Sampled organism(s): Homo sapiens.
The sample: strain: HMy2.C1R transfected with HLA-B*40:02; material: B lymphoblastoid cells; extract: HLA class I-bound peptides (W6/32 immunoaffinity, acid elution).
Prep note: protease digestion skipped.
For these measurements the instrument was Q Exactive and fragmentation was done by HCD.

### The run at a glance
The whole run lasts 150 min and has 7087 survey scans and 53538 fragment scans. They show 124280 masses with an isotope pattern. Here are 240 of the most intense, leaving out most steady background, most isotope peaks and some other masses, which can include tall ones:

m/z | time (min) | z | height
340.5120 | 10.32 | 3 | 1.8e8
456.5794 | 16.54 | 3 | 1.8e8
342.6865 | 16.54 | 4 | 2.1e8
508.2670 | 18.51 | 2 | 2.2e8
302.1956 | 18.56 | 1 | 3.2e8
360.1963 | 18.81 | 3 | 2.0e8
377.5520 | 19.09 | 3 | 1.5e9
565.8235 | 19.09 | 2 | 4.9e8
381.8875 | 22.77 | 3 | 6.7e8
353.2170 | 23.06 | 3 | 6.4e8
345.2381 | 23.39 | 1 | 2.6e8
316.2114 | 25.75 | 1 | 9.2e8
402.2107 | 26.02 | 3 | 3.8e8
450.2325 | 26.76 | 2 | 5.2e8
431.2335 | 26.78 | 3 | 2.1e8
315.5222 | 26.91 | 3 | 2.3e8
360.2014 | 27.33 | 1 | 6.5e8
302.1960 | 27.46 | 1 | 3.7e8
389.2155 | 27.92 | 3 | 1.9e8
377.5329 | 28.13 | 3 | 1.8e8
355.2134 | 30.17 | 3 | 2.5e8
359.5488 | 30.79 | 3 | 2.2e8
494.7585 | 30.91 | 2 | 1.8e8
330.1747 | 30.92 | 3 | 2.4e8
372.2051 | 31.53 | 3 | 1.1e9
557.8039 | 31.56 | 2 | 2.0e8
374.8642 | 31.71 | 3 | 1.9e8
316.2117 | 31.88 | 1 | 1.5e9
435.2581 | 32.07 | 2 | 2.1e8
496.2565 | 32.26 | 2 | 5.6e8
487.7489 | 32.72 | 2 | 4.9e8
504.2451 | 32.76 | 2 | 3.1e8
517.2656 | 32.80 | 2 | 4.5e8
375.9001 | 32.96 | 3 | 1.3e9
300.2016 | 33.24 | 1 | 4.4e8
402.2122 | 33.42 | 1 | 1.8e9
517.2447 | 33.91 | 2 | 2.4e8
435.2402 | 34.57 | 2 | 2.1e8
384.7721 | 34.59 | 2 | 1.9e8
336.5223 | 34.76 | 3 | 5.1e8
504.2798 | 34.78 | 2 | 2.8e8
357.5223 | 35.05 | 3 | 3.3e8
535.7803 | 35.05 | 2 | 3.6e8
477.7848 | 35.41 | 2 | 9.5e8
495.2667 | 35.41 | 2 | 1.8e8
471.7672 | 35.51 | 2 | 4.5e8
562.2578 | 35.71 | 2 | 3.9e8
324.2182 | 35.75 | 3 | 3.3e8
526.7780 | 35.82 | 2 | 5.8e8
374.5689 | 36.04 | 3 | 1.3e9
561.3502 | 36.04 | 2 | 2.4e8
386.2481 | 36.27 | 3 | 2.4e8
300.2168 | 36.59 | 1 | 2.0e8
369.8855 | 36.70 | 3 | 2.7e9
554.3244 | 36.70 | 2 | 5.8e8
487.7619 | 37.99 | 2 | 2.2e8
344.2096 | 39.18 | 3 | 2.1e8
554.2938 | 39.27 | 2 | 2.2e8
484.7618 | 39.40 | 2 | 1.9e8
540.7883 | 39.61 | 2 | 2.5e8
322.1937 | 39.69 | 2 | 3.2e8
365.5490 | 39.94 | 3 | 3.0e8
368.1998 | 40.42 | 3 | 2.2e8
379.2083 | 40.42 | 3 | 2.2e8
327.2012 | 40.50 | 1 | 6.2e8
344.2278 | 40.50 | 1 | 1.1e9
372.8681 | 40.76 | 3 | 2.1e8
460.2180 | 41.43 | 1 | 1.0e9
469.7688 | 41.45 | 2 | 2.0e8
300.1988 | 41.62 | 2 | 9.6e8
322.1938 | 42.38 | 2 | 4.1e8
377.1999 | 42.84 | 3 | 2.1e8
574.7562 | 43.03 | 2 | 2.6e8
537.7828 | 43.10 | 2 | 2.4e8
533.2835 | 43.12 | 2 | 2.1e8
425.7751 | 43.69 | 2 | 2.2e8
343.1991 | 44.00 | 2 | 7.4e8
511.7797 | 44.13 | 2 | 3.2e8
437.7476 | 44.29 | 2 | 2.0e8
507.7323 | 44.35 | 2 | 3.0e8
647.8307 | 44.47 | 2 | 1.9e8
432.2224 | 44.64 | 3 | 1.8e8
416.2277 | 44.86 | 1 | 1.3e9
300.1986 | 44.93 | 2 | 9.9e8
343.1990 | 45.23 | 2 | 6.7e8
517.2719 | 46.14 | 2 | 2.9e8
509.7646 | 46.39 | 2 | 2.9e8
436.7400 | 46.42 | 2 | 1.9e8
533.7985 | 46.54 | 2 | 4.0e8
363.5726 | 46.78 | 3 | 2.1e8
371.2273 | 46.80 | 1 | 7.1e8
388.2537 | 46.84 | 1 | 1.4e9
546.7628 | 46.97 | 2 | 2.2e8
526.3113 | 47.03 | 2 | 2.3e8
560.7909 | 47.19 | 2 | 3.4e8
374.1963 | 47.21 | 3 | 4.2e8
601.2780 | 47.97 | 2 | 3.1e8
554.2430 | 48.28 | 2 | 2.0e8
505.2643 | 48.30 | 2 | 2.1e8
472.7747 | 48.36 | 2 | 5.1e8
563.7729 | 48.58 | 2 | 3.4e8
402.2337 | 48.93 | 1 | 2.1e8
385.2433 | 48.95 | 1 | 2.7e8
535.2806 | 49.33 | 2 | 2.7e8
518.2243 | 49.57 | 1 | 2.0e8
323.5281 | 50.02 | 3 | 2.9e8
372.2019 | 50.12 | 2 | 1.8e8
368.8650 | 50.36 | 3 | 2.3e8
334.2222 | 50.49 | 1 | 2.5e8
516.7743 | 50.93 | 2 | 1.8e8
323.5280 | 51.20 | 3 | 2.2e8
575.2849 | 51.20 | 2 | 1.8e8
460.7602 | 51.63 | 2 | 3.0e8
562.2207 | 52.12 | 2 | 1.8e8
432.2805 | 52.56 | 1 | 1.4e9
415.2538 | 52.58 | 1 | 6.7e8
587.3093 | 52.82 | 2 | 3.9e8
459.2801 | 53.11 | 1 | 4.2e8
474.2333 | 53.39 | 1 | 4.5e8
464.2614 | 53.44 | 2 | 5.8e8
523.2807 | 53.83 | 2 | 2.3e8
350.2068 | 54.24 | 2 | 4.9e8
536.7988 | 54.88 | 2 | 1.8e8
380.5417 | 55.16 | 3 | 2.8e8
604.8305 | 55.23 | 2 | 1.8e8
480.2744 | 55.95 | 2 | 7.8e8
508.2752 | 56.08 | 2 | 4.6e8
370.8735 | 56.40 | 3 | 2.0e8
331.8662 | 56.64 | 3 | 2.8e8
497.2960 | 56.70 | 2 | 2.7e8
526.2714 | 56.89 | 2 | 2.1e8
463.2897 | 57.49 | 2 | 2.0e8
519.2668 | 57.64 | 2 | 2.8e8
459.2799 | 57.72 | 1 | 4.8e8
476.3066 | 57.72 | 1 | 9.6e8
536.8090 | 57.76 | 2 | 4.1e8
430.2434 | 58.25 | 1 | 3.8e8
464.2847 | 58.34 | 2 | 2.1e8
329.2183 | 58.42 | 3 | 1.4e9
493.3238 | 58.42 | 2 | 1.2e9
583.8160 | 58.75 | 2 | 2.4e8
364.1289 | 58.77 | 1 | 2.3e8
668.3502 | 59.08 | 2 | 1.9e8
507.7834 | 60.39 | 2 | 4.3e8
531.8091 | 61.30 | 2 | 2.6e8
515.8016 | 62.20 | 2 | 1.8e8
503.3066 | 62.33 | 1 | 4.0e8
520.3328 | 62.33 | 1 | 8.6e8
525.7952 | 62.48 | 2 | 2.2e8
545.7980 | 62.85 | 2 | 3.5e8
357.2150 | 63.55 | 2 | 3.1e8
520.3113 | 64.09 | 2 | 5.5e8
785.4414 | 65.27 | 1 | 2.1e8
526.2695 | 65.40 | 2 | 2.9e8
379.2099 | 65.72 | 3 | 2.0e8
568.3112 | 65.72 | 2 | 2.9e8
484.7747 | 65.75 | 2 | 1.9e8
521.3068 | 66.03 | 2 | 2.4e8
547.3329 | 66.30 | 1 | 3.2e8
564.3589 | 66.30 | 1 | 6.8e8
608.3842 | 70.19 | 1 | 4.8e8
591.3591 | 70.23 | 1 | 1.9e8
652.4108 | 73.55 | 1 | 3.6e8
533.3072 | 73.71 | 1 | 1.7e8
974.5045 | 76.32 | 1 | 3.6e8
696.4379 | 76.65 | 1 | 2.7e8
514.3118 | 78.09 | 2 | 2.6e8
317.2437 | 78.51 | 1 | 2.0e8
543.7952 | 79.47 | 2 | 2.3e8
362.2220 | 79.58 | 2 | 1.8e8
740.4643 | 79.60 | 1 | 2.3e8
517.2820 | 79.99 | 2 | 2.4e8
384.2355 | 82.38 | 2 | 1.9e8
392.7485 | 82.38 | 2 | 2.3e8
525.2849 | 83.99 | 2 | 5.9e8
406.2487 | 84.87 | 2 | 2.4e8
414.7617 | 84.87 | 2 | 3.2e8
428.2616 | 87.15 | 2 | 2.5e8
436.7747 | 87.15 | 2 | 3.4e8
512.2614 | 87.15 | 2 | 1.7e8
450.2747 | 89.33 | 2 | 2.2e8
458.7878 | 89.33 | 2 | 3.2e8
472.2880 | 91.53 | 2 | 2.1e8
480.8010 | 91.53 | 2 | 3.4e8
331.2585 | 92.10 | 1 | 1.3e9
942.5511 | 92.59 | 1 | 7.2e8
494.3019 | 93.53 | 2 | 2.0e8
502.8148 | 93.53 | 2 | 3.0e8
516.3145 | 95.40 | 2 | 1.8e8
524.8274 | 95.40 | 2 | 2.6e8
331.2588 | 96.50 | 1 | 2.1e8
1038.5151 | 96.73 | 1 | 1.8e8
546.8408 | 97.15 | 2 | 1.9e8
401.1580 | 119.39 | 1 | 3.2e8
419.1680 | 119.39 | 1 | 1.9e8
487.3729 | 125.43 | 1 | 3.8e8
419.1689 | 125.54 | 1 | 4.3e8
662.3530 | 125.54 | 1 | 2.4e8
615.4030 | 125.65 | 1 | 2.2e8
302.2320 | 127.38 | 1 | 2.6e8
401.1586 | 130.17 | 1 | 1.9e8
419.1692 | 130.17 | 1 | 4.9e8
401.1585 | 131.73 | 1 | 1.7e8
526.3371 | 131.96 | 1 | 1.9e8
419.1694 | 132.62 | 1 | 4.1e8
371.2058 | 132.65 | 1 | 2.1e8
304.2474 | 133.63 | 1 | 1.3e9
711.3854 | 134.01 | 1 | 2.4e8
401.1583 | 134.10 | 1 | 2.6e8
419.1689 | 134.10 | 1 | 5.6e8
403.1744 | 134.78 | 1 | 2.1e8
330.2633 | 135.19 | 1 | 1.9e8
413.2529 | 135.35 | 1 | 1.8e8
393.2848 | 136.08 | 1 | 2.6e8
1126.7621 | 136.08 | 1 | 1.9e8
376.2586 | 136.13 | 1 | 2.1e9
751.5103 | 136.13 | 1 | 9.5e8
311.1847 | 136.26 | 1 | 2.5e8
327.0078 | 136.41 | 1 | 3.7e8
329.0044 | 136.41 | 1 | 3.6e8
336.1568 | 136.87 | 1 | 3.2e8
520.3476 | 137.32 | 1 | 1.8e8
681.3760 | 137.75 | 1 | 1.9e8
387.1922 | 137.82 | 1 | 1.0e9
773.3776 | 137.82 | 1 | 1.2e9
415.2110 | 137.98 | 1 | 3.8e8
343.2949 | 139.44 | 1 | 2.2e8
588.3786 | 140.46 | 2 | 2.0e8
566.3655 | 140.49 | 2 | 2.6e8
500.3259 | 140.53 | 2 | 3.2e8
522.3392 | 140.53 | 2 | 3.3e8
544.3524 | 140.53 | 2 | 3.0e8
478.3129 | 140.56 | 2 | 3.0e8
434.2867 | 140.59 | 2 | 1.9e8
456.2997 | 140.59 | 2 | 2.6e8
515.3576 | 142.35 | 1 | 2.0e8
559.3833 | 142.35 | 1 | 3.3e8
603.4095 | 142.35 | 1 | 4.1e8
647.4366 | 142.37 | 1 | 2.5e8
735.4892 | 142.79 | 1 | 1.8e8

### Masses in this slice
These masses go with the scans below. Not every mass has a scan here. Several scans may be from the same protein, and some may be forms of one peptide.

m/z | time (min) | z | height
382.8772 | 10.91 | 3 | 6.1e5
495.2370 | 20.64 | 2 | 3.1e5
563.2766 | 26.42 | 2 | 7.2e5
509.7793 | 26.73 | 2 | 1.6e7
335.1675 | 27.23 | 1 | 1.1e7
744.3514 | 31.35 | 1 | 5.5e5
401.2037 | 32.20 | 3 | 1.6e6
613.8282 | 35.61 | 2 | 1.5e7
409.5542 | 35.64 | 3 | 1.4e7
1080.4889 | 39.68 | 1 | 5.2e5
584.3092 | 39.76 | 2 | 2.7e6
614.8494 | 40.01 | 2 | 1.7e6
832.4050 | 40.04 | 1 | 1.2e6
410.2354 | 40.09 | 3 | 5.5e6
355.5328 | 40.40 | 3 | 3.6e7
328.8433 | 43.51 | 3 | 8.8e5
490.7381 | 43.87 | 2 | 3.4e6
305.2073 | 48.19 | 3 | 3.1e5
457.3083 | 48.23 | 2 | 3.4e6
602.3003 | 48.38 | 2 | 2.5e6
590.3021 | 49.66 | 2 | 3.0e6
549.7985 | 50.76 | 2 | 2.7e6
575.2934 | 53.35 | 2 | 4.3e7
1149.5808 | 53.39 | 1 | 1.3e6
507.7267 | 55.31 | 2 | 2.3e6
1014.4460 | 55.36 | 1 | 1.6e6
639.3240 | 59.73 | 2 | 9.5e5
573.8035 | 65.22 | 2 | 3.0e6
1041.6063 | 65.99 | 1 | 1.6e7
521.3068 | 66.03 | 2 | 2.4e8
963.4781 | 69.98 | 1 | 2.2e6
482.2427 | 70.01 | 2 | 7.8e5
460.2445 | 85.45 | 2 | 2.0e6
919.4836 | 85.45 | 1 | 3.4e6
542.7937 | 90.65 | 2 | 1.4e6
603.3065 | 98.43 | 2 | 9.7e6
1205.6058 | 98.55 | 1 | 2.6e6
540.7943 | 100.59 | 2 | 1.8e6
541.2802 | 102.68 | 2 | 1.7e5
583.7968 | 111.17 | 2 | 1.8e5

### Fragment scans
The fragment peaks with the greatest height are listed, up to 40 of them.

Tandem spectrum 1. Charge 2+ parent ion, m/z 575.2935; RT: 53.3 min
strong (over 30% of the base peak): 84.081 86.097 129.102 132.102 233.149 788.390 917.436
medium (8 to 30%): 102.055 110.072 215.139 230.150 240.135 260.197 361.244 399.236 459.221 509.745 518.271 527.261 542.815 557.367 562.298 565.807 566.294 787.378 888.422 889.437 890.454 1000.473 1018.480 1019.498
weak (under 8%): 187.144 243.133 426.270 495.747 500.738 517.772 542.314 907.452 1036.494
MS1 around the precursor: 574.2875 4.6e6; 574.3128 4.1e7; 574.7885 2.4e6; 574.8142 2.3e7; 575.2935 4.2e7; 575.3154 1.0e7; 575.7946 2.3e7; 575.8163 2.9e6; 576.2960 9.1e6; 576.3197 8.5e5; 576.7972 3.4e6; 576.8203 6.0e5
Fragment annotation:
m/z 132.102: y1+ +L
m/z 233.149: y2+ +T
m/z 907.452: y7+
m/z 1036.494: y8+ +E
m/z 243.133: b2+ +IE
m/z 399.236: b3+ +R
m/z 562.298: b4+ +Y
m/z 788.390: b6+ +PE
m/z 917.436: b7+ +E
m/z 459.221: b7++
m/z 1018.480: b8+ +T
m/z 509.745: b8++
m/z 889.437: y7-H2O+
m/z 1000.473: b8-H2O+
m/z 500.738: b8-H2O++
m/z 215.139: a2+
m/z 86.097: Imm-L/I
m/z 102.055: Imm-E
Rank 1: IERYPEETL
P(correct): 99%
Further peaks fit a co-eluting peptide: KEWM(ox)PVTKL/2 at m/z 574.31, with y2+ 260.197, y3+ 361.244, y5+ 557.367, b6+ 787.378, b7+ 888.422

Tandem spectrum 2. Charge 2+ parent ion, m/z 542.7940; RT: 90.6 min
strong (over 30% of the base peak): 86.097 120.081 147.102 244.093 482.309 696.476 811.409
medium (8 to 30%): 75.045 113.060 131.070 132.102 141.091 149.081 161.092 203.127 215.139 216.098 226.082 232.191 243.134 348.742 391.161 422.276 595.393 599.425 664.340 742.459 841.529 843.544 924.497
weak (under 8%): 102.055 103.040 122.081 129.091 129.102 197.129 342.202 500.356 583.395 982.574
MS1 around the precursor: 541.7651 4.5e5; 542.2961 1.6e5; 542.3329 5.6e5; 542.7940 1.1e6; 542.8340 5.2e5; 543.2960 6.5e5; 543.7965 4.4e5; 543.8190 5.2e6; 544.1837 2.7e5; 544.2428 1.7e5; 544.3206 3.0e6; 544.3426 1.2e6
Fragment annotation:
m/z 161.092: y2+ +AA
m/z 664.340: b6+
m/z 811.409: b7+ +F
m/z 924.497: b8+ +I
m/z 86.097: Imm-L/I
m/z 102.055: Imm-E
m/z 120.081: Imm-F
Rank 1: HENILGFIAA
P(correct): 90%
Further peaks fit a co-eluting peptide: IEVFLPPRL/2 at m/z 542.33, with y1+ 132.102, b2+ 243.134, b3+ 342.202, y4+ 482.309, y5+ 595.393, y6+ 742.459, y7+ 841.529

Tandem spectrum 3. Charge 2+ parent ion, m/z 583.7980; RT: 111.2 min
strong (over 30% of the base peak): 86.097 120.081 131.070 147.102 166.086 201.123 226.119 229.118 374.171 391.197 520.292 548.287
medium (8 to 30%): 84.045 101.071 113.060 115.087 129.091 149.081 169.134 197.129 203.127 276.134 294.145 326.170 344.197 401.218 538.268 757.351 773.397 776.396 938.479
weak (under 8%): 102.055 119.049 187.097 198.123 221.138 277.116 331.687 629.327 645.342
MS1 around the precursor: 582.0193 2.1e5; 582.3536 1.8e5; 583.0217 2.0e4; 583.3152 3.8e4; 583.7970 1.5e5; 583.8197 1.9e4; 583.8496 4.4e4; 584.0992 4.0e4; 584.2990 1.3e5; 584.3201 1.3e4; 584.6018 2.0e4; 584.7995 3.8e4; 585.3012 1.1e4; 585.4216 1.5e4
Fragment annotation:
m/z 166.086: y1+ +F
m/z 294.145: y2+ +Q
m/z 391.197: y3+ +P
m/z 538.268: y4+ +F
m/z 938.479: y8+
m/z 229.118: b2+ +VE
m/z 326.170: b3+ +P
m/z 629.327: b6+ +VFG
m/z 776.396: b7+ +F
m/z 276.134: y2-H2O+
m/z 277.116: y2-NH3+
m/z 374.171: y3-NH3+
m/z 201.123: a2+
m/z 169.134: PV-CO internal
m/z 197.129: PV internal
m/z 198.123: PQ-CO internal
m/z 226.119: PQ internal
m/z 344.197: PVF internal
m/z 401.218: PVFG internal
m/z 548.287: PVFGF internal
m/z 645.342: PVFGFP internal
m/z 84.045: Imm-E-H2O
m/z 101.071: Imm-Q
m/z 102.055: Imm-E
m/z 120.081: Imm-F
Rank 1: VEPVFGFPQF
P(correct): 99%

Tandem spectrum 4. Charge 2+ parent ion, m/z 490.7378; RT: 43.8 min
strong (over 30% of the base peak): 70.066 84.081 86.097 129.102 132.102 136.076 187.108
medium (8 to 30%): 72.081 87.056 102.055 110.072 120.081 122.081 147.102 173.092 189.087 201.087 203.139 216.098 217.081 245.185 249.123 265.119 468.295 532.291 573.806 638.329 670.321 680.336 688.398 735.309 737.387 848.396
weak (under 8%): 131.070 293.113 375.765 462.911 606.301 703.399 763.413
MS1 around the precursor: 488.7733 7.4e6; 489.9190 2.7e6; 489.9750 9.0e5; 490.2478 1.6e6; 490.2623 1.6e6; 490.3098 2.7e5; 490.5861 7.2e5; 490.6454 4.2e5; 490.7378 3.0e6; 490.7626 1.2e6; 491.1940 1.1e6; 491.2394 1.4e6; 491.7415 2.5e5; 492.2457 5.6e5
Fragment annotation:
m/z 132.102: y1+ +L
m/z 203.139: y2+ +A
m/z 737.387: y7+
m/z 87.056: a1+
m/z 216.098: a2+
m/z 84.081: Imm-K-NH3
m/z 86.097: Imm-L/I
m/z 102.055: Imm-E
m/z 120.081: Imm-F
Rank 1: NEFKGSDAL
P(correct): 65%
Competing matches: anything else [35%]

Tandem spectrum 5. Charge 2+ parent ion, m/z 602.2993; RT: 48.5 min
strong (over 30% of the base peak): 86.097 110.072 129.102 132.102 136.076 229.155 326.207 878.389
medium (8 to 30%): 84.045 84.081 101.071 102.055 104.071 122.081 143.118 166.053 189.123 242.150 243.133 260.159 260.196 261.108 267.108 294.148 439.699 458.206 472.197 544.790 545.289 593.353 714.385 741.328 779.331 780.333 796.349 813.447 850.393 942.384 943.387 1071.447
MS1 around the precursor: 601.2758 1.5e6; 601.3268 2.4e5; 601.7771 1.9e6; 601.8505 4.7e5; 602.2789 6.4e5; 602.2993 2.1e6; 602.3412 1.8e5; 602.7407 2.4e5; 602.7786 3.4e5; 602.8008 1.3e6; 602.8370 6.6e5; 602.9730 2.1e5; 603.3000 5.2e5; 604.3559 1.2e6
Fragment annotation:
m/z 132.102: y1+ +L
m/z 229.155: y2+ +P
m/z 326.207: y3+ +P
m/z 267.108: b2+ +HE
m/z 741.328: b6+
m/z 878.389: b7+ +H
m/z 439.699: b7++
m/z 850.393: a7+
m/z 84.045: Imm-E-H2O
m/z 86.097: Imm-L/I
m/z 101.071: Imm-Q
m/z 102.055: Imm-E
m/z 110.072: Imm-H
Rank 1: HEQQFAHPPL
P(correct): 99%

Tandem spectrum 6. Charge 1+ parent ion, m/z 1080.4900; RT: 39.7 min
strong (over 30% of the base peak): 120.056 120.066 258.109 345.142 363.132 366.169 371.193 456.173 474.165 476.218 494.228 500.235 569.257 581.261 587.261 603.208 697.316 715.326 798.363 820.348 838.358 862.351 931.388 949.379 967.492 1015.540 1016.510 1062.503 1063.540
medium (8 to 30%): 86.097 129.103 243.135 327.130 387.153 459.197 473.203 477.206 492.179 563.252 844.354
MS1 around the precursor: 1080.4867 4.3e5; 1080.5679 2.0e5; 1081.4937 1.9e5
Fragment annotation:
m/z 366.169: y3+ +M(ox)SL
m/z 494.228: y4+ +Q
m/z 581.261: y5+ +S
m/z 838.358: y7+ +QE
m/z 243.135: b2+ +IE
m/z 371.193: b3+ +Q
m/z 500.235: b4+ +E
m/z 587.261: b5+ +S
m/z 715.326: b6+ +Q
m/z 862.351: b7+ +M(ox)
m/z 476.218: y4-H2O+
m/z 477.206: y4-NH3+
m/z 563.252: y5-H2O+
m/z 820.348: y7-H2O+
m/z 569.257: b5-H2O+
m/z 697.316: b6-H2O+
m/z 798.363: b7-CH4SO+
m/z 844.354: b7-H2O+
m/z 931.388: b8-H2O+
m/z 258.109: EQ internal
m/z 327.130: QES-H2O internal
m/z 345.142: QES internal
m/z 363.132: SQM(ox) internal
m/z 387.153: EQE internal
m/z 492.179: ESQM(ox) internal
m/z 86.097: Imm-L/I
Rank 1: IEQESQM(ox)SL
P(correct): 99%

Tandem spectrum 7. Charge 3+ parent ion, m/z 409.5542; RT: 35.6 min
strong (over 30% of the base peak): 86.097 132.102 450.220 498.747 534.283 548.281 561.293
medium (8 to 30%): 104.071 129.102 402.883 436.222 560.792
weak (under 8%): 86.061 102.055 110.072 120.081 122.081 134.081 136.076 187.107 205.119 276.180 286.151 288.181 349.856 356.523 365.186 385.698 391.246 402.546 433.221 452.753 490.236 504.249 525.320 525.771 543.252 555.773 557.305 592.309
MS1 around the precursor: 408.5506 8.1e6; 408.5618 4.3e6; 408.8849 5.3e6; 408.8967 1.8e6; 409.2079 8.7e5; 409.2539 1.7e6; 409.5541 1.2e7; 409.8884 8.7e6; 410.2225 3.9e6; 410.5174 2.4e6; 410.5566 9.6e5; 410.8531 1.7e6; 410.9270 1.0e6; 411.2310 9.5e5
Fragment annotation:
m/z 132.102: y1+ +L
m/z 286.151: b2+ +RE
m/z 543.252: b4+ +QE
m/z 385.698: b6++ +AR
m/z 450.220: b7++ +E
m/z 498.747: b8++ +P
m/z 548.281: b9++ +V
m/z 490.236: b8-NH3++
m/z 86.097: Imm-L/I
m/z 102.055: Imm-E
Rank 1: REQEAREPVL
P(correct): 99%

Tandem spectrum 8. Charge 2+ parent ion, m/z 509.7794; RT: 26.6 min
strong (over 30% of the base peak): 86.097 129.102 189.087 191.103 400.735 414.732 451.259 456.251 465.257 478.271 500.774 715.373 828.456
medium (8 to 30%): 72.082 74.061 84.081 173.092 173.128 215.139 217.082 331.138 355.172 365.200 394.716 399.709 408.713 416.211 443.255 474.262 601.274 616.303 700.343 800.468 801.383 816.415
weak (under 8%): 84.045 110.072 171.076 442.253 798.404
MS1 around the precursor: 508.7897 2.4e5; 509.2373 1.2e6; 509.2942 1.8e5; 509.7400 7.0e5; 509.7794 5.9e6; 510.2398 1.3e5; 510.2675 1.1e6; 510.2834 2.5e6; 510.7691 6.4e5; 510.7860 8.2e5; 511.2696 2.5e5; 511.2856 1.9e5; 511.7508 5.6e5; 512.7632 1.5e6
Fragment annotation:
m/z 191.103: y2+ +TA
m/z 217.082: b2+ +SE
m/z 616.303: b5+ +RKD
m/z 715.373: b6+ +V
m/z 828.456: b7+ +L
m/z 414.732: b7++
m/z 465.257: b8++ +T
m/z 173.092: y2-H2O+
m/z 355.172: b3-H2O+
m/z 456.251: b8-H2O++
m/z 189.087: a2+
m/z 500.774: prec-H2O++
m/z 215.139: LT internal
m/z 72.082: Imm-V
m/z 74.061: Imm-T
m/z 84.045: Imm-E-H2O
m/z 84.081: Imm-K-NH3
m/z 86.097: Imm-L/I
Rank 1: SERKDVLTA
P(correct): 98%

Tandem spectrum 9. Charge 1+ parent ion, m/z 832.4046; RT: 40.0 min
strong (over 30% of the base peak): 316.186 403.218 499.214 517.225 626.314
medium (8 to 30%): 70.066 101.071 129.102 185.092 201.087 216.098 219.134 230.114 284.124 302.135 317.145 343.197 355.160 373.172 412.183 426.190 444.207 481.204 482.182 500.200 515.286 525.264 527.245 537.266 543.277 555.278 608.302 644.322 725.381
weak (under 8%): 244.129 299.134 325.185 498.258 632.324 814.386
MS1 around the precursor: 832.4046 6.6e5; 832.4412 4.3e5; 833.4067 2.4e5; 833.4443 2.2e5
Fragment annotation:
m/z 219.134: y2+ +SL
m/z 316.186: y3+ +P
m/z 403.218: y4+ +S
m/z 632.324: y6+ +TQ
m/z 201.087: b2+ +AE
m/z 302.135: b3+ +T
m/z 517.225: b5+ +QS
m/z 412.183: b4-H2O+
m/z 499.214: b5-H2O+
m/z 500.200: b5-NH3+
m/z 814.386: prec-H2O+
m/z 185.092: SP internal
m/z 216.098: QS internal
m/z 230.114: TQ internal
m/z 299.134: TQS-H2O internal
m/z 317.145: TQS internal
m/z 70.066: Imm-P
m/z 101.071: Imm-Q
Rank 1: AETQSPSL
P(correct): 99%

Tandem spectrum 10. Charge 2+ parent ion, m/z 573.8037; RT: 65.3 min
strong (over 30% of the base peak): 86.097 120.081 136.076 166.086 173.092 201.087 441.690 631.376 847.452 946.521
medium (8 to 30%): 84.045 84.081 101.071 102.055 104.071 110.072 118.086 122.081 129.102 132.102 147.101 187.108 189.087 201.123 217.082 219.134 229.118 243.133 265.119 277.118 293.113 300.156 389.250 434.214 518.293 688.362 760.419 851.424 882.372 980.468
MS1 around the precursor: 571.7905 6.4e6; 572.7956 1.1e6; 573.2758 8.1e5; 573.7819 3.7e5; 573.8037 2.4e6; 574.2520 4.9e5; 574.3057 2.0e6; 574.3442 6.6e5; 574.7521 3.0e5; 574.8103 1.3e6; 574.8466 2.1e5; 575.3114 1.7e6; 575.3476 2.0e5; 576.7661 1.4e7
Fragment annotation:
m/z 132.102: y1+ +L
m/z 389.250: y3+ +TR
m/z 518.293: y4+ +E
m/z 631.376: y5+ +L
m/z 760.419: y6+ +E
m/z 847.452: y7+ +S
m/z 946.521: y8+ +V
m/z 201.087: b2+ +AE
m/z 300.156: b3+ +V
m/z 173.092: a2+
m/z 187.108: VS internal
m/z 189.087: SE-CO internal
m/z 201.123: EV-CO internal
m/z 217.082: SE internal
m/z 229.118: EV internal
m/z 243.133: EL internal
m/z 84.045: Imm-E-H2O
m/z 86.097: Imm-L/I
m/z 102.055: Imm-E
Rank 1: AEVSELETRL
P(correct): 99%

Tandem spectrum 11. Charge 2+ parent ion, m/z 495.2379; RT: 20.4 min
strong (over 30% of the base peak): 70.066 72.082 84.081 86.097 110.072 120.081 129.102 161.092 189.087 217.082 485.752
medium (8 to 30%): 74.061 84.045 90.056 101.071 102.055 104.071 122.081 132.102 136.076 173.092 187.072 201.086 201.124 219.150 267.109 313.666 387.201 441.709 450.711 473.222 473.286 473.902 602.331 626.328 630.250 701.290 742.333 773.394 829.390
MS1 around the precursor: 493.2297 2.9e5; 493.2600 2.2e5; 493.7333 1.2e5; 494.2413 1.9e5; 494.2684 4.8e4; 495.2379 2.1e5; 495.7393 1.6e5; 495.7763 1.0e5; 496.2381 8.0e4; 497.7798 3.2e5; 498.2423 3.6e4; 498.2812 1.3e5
Fragment annotation:
m/z 90.056: y1+ +A
m/z 161.092: y2+ +A
m/z 626.328: y6+
m/z 313.666: y6++
m/z 773.394: y7+ +F
m/z 387.201: y7++
m/z 217.082: b2+ +SE
m/z 630.250: b5+ +FHE
m/z 701.290: b6+ +A
m/z 829.390: b7+ +K
m/z 450.711: b8++ +A
m/z 441.709: b8-H2O++
m/z 189.087: a2+
m/z 84.045: Imm-E-H2O
m/z 84.081: Imm-K-NH3
m/z 102.055: Imm-E
m/z 110.072: Imm-H
m/z 120.081: Imm-F
Rank 1: SEFHEAKAA
P(correct): 99%

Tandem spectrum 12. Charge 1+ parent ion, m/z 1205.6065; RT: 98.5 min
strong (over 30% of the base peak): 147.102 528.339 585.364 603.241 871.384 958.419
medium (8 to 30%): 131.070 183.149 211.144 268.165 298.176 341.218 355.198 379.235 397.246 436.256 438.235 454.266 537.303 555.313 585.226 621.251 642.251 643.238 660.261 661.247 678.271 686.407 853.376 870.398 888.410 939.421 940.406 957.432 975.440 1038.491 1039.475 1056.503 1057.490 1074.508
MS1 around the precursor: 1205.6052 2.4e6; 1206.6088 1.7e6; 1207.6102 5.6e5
Fragment annotation:
m/z 528.339: y5+
m/z 585.364: y6+ +G
m/z 686.407: y7+ +T
m/z 621.251: b5+
m/z 678.271: b6+ +G
m/z 888.410: b8+ +PL
m/z 975.440: b9+ +S
m/z 1074.508: b10+ +V
m/z 603.241: b5-H2O+
m/z 660.261: b6-H2O+
m/z 661.247: b6-NH3+
m/z 870.398: b8-H2O+
m/z 871.384: b8-NH3+
m/z 957.432: b9-H2O+
m/z 958.419: b9-NH3+
m/z 1056.503: b10-H2O+
m/z 1057.490: b10-NH3+
m/z 183.149: PL-CO internal
m/z 211.144: PL internal
m/z 268.165: GPL internal
m/z 298.176: PLS internal
m/z 355.198: GPLS internal
m/z 397.246: PLSV internal
Rank 1: EEFNTGPLSVL
P(correct): 99%

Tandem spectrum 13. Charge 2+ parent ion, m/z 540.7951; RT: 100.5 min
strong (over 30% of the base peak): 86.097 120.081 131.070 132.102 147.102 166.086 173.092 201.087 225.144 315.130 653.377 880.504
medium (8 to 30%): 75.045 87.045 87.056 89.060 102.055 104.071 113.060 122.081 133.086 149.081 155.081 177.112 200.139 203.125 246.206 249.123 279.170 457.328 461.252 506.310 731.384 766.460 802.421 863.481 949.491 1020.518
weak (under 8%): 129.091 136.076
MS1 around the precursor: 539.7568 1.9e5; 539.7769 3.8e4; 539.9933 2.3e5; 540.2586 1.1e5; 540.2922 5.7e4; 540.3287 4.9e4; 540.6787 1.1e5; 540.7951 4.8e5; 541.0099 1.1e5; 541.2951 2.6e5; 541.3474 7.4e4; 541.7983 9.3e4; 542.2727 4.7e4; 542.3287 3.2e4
Fragment annotation:
m/z 132.102: y1+ +L
m/z 279.170: y2+ +F
m/z 506.310: y4+ +RA
m/z 653.377: y5+ +F
m/z 766.460: y6+ +L
m/z 880.504: y7+ +N
m/z 201.087: b2+ +AE
m/z 315.130: b3+ +N
m/z 731.384: b6+ +LFR
m/z 802.421: b7+ +A
m/z 949.491: b8+ +F
m/z 863.481: y7-NH3+
m/z 173.092: a2+
m/z 86.097: Imm-L/I
m/z 87.056: Imm-N
m/z 102.055: Imm-E
m/z 120.081: Imm-F
Rank 1: AENLFRAFL
P(correct): 99%

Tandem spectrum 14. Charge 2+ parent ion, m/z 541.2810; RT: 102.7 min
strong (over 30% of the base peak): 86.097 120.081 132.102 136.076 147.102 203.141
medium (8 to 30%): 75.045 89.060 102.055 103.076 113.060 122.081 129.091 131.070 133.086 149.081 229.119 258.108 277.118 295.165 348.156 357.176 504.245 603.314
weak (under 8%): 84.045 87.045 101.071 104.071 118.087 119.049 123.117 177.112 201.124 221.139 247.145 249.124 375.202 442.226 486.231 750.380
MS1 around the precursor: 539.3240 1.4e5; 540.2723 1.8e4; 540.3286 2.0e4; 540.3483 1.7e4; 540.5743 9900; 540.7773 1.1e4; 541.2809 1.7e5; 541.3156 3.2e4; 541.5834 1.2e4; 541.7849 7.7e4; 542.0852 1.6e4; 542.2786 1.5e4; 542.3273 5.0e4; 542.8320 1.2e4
Fragment annotation:
m/z 132.102: y1+ +L
m/z 203.141: y2+ +A
m/z 229.119: b2+ +VE
m/z 357.176: b3+ +Q
m/z 504.245: b4+ +F
m/z 603.314: b5+ +V
m/z 750.380: b6+ +F
m/z 486.231: b4-H2O+
m/z 201.124: a2+
m/z 247.145: FV internal
m/z 249.124: FE-CO internal
m/z 258.108: EQ internal
m/z 277.118: FE internal
m/z 348.156: FEA internal
m/z 375.202: QFV internal
m/z 84.045: Imm-E-H2O
m/z 86.097: Imm-L/I
m/z 101.071: Imm-Q
m/z 102.055: Imm-E
m/z 120.081: Imm-F
Rank 1: VEQFVFEAL
P(correct): 99%

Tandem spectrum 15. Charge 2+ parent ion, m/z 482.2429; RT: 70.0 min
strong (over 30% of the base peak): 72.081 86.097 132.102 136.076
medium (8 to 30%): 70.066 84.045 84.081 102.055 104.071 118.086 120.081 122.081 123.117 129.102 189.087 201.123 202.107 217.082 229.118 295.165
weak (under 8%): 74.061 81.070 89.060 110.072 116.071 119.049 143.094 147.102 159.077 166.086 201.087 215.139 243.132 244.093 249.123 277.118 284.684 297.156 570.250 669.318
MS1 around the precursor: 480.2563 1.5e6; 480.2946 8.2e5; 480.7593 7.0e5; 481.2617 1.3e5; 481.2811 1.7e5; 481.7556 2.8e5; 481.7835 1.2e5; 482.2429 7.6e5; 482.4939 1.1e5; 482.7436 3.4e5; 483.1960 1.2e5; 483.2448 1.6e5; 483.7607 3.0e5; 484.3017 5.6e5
Fragment annotation:
m/z 132.102: y1+ +L
m/z 295.165: y2+ +Y
m/z 217.082: b2+ +SE
m/z 570.250: b6+
m/z 669.318: b7+ +V
m/z 189.087: a2+
m/z 297.156: PAQ internal
m/z 70.066: Imm-P
m/z 72.081: Imm-V
m/z 84.045: Imm-E-H2O
m/z 86.097: Imm-L/I
m/z 102.055: Imm-E
m/z 136.076: Imm-Y
Rank 1: SEGPAQVYL
P(correct): 95%

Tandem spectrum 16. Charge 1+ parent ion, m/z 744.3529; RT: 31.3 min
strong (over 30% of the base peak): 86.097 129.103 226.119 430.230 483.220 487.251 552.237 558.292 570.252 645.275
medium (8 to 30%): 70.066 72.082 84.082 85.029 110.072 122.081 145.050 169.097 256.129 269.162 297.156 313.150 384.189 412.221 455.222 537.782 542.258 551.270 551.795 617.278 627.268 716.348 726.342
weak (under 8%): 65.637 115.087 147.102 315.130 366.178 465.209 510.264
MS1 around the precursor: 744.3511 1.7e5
Fragment annotation:
m/z 430.230: y5+
m/z 487.251: y6+ +G
m/z 558.292: y7+ +A
m/z 315.130: b4+
m/z 483.220: b6+ +PA
m/z 570.252: b7+ +S
m/z 627.268: b8+ +G
m/z 412.221: y5-H2O+
m/z 465.209: b6-H2O+
m/z 552.237: b7-H2O+
m/z 455.222: a6+
m/z 542.258: a7+
m/z 726.342: prec-H2O+
m/z 169.097: PA internal
m/z 226.119: AGP internal
m/z 256.129: PAS internal
m/z 297.156: AGPA internal
m/z 313.150: GPAS internal
m/z 70.066: Imm-P
m/z 72.082: Imm-V
Rank 1: GEAGPASGV
P(correct): 99%

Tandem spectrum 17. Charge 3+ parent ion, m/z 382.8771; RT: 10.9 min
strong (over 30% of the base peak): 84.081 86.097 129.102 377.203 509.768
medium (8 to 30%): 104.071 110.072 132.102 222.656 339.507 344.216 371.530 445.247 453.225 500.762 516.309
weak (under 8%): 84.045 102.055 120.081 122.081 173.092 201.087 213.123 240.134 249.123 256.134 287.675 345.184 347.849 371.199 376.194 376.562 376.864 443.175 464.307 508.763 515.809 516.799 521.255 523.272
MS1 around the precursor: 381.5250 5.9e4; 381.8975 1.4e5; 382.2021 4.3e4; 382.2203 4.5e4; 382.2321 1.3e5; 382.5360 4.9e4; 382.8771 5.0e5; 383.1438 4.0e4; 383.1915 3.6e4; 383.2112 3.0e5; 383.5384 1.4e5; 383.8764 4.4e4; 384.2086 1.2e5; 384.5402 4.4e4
Fragment annotation:
m/z 132.102: y1+ +L
m/z 222.656: y3++ +RR
m/z 344.216: y5++ +KD
m/z 445.247: y7++ +SD
m/z 509.768: y8++ +E
m/z 173.092: b3++ +KES
m/z 500.762: y8-H2O++
m/z 240.134: b2-H2O+
m/z 443.175: b4-NH3+
m/z 377.203: prec-NH3+++
m/z 84.045: Imm-E-H2O
m/z 84.081: Imm-K-NH3
m/z 86.097: Imm-L/I
m/z 102.055: Imm-E
Rank 1: KESDKDRRL
P(correct): 90%

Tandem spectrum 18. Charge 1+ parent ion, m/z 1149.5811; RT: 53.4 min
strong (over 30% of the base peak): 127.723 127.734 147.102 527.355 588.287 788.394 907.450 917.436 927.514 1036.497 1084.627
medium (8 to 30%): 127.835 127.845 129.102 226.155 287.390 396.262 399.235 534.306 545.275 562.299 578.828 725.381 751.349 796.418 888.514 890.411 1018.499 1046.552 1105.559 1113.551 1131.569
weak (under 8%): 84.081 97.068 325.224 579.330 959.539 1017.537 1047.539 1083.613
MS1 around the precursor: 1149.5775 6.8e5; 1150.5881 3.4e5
Same neutral mass as scan 1, in a different charge state and at about the same time. Shared peaks include scan 1's b3+, b4+, b6+, b7+, y7+ and y8+.
Fragment annotation:
m/z 588.287: y5+
m/z 751.349: y6+ +Y
m/z 907.450: y7+ +R
m/z 1036.497: y8+ +E
m/z 399.235: b3+ +IER
m/z 562.299: b4+ +Y
m/z 788.394: b6+ +PE
m/z 917.436: b7+ +E
m/z 545.275: b4-NH3+
m/z 534.306: a4+
m/z 1131.569: prec-H2O+
Rank 1: IERYPEETL
P(correct): 99%

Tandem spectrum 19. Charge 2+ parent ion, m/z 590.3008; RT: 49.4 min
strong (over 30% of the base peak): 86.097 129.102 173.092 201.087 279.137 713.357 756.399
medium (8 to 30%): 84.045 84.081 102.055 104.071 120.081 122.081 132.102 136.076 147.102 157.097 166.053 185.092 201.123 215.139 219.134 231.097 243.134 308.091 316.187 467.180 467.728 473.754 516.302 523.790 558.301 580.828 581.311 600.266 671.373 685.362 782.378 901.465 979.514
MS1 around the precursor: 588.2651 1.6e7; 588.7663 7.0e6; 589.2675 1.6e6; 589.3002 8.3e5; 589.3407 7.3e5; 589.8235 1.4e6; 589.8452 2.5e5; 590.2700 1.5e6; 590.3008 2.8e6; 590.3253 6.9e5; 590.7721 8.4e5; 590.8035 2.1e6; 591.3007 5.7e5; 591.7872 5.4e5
Fragment annotation:
m/z 132.102: y1+ +L
m/z 279.137: y2+ +M(ox)
m/z 979.514: y8+
m/z 201.087: b2+ +AE
m/z 671.373: b6+
m/z 901.465: b8+ +TE
m/z 215.139: y2-CH4SO+
m/z 173.092: a2+
m/z 558.301: prec-CH4SO++
m/z 84.045: Imm-E-H2O
m/z 84.081: Imm-K-NH3
m/z 86.097: Imm-L/I
m/z 102.055: Imm-E
Rank 1: AETKQLTEM(ox)L
P(correct): 90%

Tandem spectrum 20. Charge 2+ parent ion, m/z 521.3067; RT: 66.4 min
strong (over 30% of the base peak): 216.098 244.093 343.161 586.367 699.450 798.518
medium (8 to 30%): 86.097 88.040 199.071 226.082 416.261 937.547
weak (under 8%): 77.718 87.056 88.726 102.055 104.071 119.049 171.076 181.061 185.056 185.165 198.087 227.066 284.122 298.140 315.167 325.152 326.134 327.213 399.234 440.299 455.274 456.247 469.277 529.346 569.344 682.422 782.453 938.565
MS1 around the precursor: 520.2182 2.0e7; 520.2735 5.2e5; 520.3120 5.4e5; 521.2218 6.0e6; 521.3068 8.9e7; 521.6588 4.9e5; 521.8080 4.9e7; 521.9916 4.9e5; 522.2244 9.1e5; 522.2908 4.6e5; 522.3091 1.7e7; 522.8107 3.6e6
Fragment annotation:
m/z 416.261: y3+ +RQL
m/z 529.346: y4+ +I
m/z 586.367: y5+ +G
m/z 699.450: y6+ +I
m/z 798.518: y7+ +V
m/z 244.093: b2+ +NE
m/z 343.161: b3+ +V
m/z 456.247: b4+ +I
m/z 782.453: b7+ +GIR
m/z 399.234: y3-NH3+
m/z 569.344: y5-NH3+
m/z 682.422: y6-NH3+
m/z 226.082: b2-H2O+
m/z 227.066: b2-NH3+
m/z 325.152: b3-H2O+
m/z 326.134: b3-NH3+
m/z 87.056: a1+
m/z 216.098: a2+
m/z 315.167: a3+
m/z 327.213: GIR internal
m/z 440.299: IGIR internal
m/z 455.274: GIRQ internal
m/z 86.097: Imm-L/I
m/z 102.055: Imm-E
Rank 1: NEVIGIRQL
P(correct): 90%

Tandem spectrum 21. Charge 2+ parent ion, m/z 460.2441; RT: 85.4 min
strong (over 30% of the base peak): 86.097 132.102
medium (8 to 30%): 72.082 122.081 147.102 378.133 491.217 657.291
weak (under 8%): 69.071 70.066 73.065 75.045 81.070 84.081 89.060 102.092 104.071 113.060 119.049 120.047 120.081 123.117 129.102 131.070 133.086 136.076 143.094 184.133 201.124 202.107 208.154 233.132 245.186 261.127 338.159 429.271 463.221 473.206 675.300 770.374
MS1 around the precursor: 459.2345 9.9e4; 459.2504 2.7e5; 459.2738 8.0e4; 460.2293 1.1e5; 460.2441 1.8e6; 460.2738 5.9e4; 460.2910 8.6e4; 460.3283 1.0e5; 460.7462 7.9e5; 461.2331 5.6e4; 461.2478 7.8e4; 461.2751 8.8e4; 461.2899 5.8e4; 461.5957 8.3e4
Fragment annotation:
m/z 132.102: y1+ +L
m/z 245.186: y2+ +I
m/z 429.271: y4+ +PS
m/z 378.133: b3+ +TEM(ox)
m/z 491.217: b4+ +L
m/z 675.300: b6+ +PS
m/z 473.206: b4-H2O+
m/z 657.291: b6-H2O+
m/z 770.374: b7-H2O+
m/z 463.221: a4+
m/z 201.124: SI internal
m/z 233.132: M(ox)L-CO internal
m/z 261.127: M(ox)L internal
m/z 70.066: Imm-P
m/z 86.097: Imm-L/I
Rank 1: TEM(ox)LPSIL
P(correct): 99%

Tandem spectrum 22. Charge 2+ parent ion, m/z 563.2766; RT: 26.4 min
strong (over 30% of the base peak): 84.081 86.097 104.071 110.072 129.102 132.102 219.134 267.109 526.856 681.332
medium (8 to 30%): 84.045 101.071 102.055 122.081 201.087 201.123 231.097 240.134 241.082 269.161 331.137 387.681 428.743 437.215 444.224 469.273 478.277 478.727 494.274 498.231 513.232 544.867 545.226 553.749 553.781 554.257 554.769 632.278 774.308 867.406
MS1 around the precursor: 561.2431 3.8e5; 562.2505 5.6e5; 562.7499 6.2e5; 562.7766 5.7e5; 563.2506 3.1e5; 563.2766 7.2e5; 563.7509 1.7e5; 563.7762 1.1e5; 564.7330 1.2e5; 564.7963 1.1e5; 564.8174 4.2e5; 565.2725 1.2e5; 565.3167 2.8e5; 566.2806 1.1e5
Fragment annotation:
m/z 132.102: y1+ +L
m/z 269.161: y2+ +H
m/z 494.274: y4+ +PQ
m/z 267.109: b2+ +HE
m/z 632.278: b5+ +IHD
m/z 84.045: Imm-E-H2O
m/z 86.097: Imm-L/I
m/z 101.071: Imm-Q
m/z 102.055: Imm-E
m/z 110.072: Imm-H
Rank 1: HEIHDPQHL
P(correct): 99%

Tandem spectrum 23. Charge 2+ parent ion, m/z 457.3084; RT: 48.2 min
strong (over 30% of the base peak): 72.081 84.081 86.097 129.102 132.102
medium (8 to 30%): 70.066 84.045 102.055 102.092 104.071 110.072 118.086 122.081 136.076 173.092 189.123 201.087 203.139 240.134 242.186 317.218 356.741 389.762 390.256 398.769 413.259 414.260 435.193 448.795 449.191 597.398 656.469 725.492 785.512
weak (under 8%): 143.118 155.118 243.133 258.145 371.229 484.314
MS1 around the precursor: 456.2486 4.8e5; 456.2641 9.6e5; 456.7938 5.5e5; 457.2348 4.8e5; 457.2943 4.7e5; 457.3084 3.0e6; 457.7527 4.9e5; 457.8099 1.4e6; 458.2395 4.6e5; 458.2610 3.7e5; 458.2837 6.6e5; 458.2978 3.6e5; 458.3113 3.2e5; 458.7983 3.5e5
Fragment annotation:
m/z 118.086: y1+ +V
m/z 189.123: y2+ +A
m/z 317.218: y3+ +K
m/z 656.469: y6+ +ILL
m/z 785.512: y7+ +E
m/z 258.145: b2+ +KE
m/z 371.229: b3+ +I
m/z 484.314: b4+ +L
m/z 597.398: b5+ +L
m/z 725.492: b6+ +K
m/z 398.769: b7++ +A
m/z 240.134: b2-H2O+
m/z 389.762: b7-H2O++
m/z 390.256: b7-NH3++
m/z 448.795: prec-NH3++
m/z 242.186: LK internal
m/z 243.133: EI internal
m/z 72.081: Imm-V
m/z 84.045: Imm-E-H2O
m/z 84.081: Imm-K-NH3
m/z 86.097: Imm-L/I
m/z 102.055: Imm-E
Rank 1: KEILLKAV
P(correct): 99%

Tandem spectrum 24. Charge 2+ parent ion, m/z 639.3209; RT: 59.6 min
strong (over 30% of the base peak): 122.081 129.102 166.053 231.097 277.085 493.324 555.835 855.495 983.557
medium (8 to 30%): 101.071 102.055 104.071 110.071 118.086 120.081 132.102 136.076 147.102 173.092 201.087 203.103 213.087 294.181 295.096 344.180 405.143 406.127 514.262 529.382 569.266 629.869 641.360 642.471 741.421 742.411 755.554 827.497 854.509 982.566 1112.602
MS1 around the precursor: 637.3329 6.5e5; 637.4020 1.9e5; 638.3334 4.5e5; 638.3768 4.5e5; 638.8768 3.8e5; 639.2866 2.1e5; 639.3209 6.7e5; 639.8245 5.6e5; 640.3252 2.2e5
Fragment annotation:
m/z 166.053: y1+ +M(ox)
m/z 295.096: y2+ +E
m/z 641.360: b5+
m/z 742.411: b6+ +T
m/z 855.495: b7+ +I
m/z 983.557: b8+ +Q
m/z 1112.602: b9+ +E
m/z 231.097: y2-CH4SO+
m/z 277.085: y2-H2O+
m/z 405.143: y3-H2O+
m/z 406.127: y3-NH3+
m/z 827.497: a7+
m/z 344.180: IET internal
m/z 101.071: Imm-Q
m/z 102.055: Imm-E
Rank 1: RELIETIQEM(ox)
P(correct): 90%

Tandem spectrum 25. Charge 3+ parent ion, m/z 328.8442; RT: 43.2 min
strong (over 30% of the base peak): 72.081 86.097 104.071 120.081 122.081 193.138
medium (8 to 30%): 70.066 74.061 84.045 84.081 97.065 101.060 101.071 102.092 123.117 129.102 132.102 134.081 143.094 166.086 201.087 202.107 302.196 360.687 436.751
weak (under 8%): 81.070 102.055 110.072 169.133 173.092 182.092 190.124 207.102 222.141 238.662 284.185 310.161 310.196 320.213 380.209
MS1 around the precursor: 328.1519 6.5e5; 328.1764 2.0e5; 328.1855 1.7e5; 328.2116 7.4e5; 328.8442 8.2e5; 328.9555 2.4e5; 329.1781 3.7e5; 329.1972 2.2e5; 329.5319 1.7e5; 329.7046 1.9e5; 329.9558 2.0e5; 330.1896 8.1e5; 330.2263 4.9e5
Fragment annotation:
m/z 166.086: y1+ +F
m/z 360.687: b6++
m/z 70.066: Imm-P
m/z 72.081: Imm-V
m/z 84.045: Imm-E-H2O
m/z 84.081: Imm-K-NH3
m/z 102.055: Imm-E
m/z 110.072: Imm-H
m/z 120.081: Imm-F
Rank 1: KEHVEPVF
P(correct): 65%
Competing matches: anything else [35%]

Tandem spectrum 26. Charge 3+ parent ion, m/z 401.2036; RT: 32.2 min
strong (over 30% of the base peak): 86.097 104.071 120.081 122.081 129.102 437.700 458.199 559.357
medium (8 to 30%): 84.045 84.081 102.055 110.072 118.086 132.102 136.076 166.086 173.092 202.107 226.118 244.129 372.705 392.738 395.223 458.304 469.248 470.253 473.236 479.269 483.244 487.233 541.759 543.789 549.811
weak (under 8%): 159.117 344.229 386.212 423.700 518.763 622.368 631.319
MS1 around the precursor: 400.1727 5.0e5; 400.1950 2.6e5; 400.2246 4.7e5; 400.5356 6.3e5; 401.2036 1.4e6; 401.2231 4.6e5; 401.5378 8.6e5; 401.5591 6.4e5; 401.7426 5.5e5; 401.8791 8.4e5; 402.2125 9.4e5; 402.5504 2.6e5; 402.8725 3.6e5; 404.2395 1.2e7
Fragment annotation:
m/z 166.086: y1+ +F
m/z 631.319: y5+
m/z 372.705: y6++ +I
m/z 458.199: b4+
m/z 483.244: b8++
m/z 518.763: b9++ +A
m/z 84.045: Imm-E-H2O
m/z 84.081: Imm-K-NH3
m/z 86.097: Imm-L/I
m/z 102.055: Imm-E
m/z 110.072: Imm-H
m/z 120.081: Imm-F
Rank 1: GERDIKEHAF
P(correct): 90%

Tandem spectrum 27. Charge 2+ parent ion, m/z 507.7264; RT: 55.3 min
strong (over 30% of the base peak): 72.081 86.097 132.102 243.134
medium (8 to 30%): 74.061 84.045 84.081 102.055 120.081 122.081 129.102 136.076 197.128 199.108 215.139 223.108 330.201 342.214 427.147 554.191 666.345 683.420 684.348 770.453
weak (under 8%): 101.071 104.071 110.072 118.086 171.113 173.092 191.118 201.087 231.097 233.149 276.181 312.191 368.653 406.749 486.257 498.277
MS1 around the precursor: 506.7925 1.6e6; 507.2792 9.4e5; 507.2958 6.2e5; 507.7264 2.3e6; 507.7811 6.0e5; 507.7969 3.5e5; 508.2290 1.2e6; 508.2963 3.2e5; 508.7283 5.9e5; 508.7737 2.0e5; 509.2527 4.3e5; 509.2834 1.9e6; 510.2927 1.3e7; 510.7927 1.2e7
Fragment annotation:
m/z 132.102: y1+ +I
m/z 554.191: b4+
m/z 243.134: y2-H2O+
m/z 231.097: TE internal
m/z 72.081: Imm-V
m/z 74.061: Imm-T
m/z 84.045: Imm-E-H2O
m/z 86.097: Imm-L/I
m/z 102.055: Imm-E
m/z 136.076: Imm-Y
Rank 1: YENM(ox)VTEI
P(correct): 90%

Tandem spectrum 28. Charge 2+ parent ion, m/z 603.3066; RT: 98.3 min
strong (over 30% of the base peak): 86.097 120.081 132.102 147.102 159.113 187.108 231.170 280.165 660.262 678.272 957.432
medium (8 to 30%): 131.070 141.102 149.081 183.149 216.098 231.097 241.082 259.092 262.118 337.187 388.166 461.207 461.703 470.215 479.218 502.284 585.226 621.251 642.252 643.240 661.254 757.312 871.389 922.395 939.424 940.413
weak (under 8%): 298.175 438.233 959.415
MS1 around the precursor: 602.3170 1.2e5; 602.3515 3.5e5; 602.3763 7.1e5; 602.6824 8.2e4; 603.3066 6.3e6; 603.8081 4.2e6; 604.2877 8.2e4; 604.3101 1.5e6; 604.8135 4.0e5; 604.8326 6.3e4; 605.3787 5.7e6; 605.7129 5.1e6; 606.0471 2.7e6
Fragment annotation:
m/z 132.102: y1+ +L
m/z 231.170: y2+ +V
m/z 259.092: b2+ +EE
m/z 621.251: b5+ +FNT
m/z 678.272: b6+ +G
m/z 241.082: b2-H2O+
m/z 660.262: b6-H2O+
m/z 757.312: b7-H2O+
m/z 871.389: b8-NH3+
m/z 957.432: b9-H2O+
m/z 231.097: a2+
m/z 159.113: SV-CO internal
m/z 187.108: SV internal
m/z 216.098: NT internal
m/z 262.118: FN internal
m/z 280.165: PLS-H2O internal
m/z 298.175: PLS internal
m/z 86.097: Imm-L/I
m/z 120.081: Imm-F
Rank 1: EEFNTGPLSVL
P(correct): 99%

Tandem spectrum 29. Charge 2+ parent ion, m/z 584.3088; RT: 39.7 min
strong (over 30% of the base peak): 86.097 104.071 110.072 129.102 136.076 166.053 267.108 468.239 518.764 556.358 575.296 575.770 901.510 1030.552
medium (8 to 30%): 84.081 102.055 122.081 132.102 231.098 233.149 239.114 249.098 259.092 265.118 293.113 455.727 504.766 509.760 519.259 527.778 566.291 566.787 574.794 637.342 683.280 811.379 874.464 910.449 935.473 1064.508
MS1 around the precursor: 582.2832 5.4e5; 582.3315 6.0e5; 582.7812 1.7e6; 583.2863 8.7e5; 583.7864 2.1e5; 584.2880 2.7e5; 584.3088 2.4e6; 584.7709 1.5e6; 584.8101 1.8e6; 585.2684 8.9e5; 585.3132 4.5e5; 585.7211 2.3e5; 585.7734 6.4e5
Fragment annotation:
m/z 132.102: y1+ +L
m/z 233.149: y2+ +T
m/z 901.510: y8+
m/z 1030.552: y9+ +E
m/z 267.108: b2+ +HE
m/z 637.342: b5+ +TRL
m/z 935.473: b8+ +PSN
m/z 468.239: b8++
m/z 518.764: b9++ +T
m/z 249.098: b2-H2O+
m/z 509.760: b9-H2O++
m/z 239.114: a2+
m/z 231.098: ET internal
m/z 86.097: Imm-L/I
m/z 102.055: Imm-E
m/z 110.072: Imm-H
Rank 1: HETRLPSNTL
P(correct): 99%

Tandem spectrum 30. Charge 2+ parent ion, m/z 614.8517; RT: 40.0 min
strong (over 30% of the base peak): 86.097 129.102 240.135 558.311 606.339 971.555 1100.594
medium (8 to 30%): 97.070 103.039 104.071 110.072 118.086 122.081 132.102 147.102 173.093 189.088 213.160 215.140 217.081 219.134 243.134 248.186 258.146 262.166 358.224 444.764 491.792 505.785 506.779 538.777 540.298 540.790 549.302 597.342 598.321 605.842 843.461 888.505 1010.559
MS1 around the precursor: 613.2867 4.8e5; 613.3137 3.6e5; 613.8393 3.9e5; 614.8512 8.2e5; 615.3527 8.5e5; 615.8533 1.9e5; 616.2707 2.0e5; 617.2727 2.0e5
Fragment annotation:
m/z 132.102: y1+ +L
m/z 219.134: y2+ +S
m/z 558.311: y5+ +PEI
m/z 843.461: y7+ +ER
m/z 971.555: y8+ +K
m/z 1100.594: y9+ +E
m/z 258.146: b2+ +KE
m/z 1010.559: b8+
m/z 505.785: b8++
m/z 549.302: b9++ +S
m/z 540.298: y5-H2O+
m/z 240.135: b2-H2O+
m/z 540.790: b9-NH3++
m/z 605.842: prec-H2O++
m/z 606.339: prec-NH3++
m/z 215.140: EI-CO internal
m/z 243.134: EI internal
m/z 86.097: Imm-L/I
Rank 1: KEKERPEISL
P(correct): 99%

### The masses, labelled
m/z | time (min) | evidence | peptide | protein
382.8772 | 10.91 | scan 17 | KESDKDRRL | PRKCB
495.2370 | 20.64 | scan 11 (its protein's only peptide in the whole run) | SEFHEAKAA | NEXMIF (rests on one peptide)
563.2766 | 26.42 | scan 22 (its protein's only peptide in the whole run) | HEIHDPQHL | ZNF644 (rests on one peptide)
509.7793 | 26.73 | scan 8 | SERKDVLTA | SUN1
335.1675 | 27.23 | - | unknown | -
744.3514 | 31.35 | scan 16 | GEAGPASGV | ANKHD1
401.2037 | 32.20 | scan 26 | GERDIKEHAF | PRKCB
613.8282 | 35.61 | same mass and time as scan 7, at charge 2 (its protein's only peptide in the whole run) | REQEAREPVL | EDC4 (rests on one peptide)
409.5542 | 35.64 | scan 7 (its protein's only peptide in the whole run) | REQEAREPVL | EDC4 (rests on one peptide)
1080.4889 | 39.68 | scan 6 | IEQESQM(ox)SL | PMS1
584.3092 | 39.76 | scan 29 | HETRLPSNTL | PRKDC
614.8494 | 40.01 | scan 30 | KEKERPEISL | PAK1 (or a close relative)
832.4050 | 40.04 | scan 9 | AETQSPSL | NUP50
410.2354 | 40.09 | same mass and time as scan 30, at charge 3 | KEKERPEISL | PAK1 (or a close relative)
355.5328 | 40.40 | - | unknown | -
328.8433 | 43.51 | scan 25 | KEHVEPVF (uncertain) | RNASEH2A, if the peptide is right
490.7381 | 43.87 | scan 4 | NEFKGSDAL (uncertain) | CAMKK2, if the peptide is right
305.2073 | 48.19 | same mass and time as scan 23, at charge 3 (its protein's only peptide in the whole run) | KEILLKAV | MAPKAP1 (rests on one peptide)
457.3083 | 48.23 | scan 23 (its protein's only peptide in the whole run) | KEILLKAV | MAPKAP1 (rests on one peptide)
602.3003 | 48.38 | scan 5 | HEQQFAHPPL | PPAN
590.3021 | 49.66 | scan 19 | AETKQLTEM(ox)L | BTF3
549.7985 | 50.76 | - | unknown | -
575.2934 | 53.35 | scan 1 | IERYPEETL | PRKDC
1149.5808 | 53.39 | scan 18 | IERYPEETL | PRKDC
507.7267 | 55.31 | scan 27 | YENM(ox)VTEI | RAD23B
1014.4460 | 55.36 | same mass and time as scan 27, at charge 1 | YENM(ox)VTEI | RAD23B
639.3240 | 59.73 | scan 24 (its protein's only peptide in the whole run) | RELIETIQEM(ox) | C20orf96 (rests on one peptide)
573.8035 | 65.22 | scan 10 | AEVSELETRL | ACAP1
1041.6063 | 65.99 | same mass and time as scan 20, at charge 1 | NEVIGIRQL | PPP2R1B (or a close relative)
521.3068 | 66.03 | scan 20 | NEVIGIRQL | PPP2R1B (or a close relative)
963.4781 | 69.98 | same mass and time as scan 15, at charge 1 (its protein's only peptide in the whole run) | SEGPAQVYL | GRWD1 (rests on one peptide)
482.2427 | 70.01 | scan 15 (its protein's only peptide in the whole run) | SEGPAQVYL | GRWD1 (rests on one peptide)
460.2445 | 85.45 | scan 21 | TEM(ox)LPSIL | BTF3
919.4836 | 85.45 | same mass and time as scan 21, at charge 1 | TEM(ox)LPSIL | BTF3
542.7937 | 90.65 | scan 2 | HENILGFIAA | TGFBR1 (or a close relative)
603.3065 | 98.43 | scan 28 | EEFNTGPLSVL | SNRPD2
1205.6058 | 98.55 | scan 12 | EEFNTGPLSVL | SNRPD2
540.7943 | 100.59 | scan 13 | AENLFRAFL | PRKDC
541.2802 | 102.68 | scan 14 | VEQFVFEAL | PRKDC
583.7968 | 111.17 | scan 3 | VEPVFGFPQF | RNASEH2A

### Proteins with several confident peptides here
- Scans 1, 13, 14, 18 and 29: 4 peptides of DNA-dependent protein kinase catalytic subunit (PRKDC, P78527). These scans cover residues 193-201, 1096-1104, 2527-2536 and 3472-3480 of its 4128 residues.
- Scans 17 and 26: 2 peptides of Protein kinase C beta type (PRKCB, P05771). These scans cover residues 232-240 and 590-599 of its 671 residues.
- Scans 19 and 21: 2 peptides of Transcription factor BTF3 (BTF3, P20290). These scans cover residues 138-151 of its 206 residues.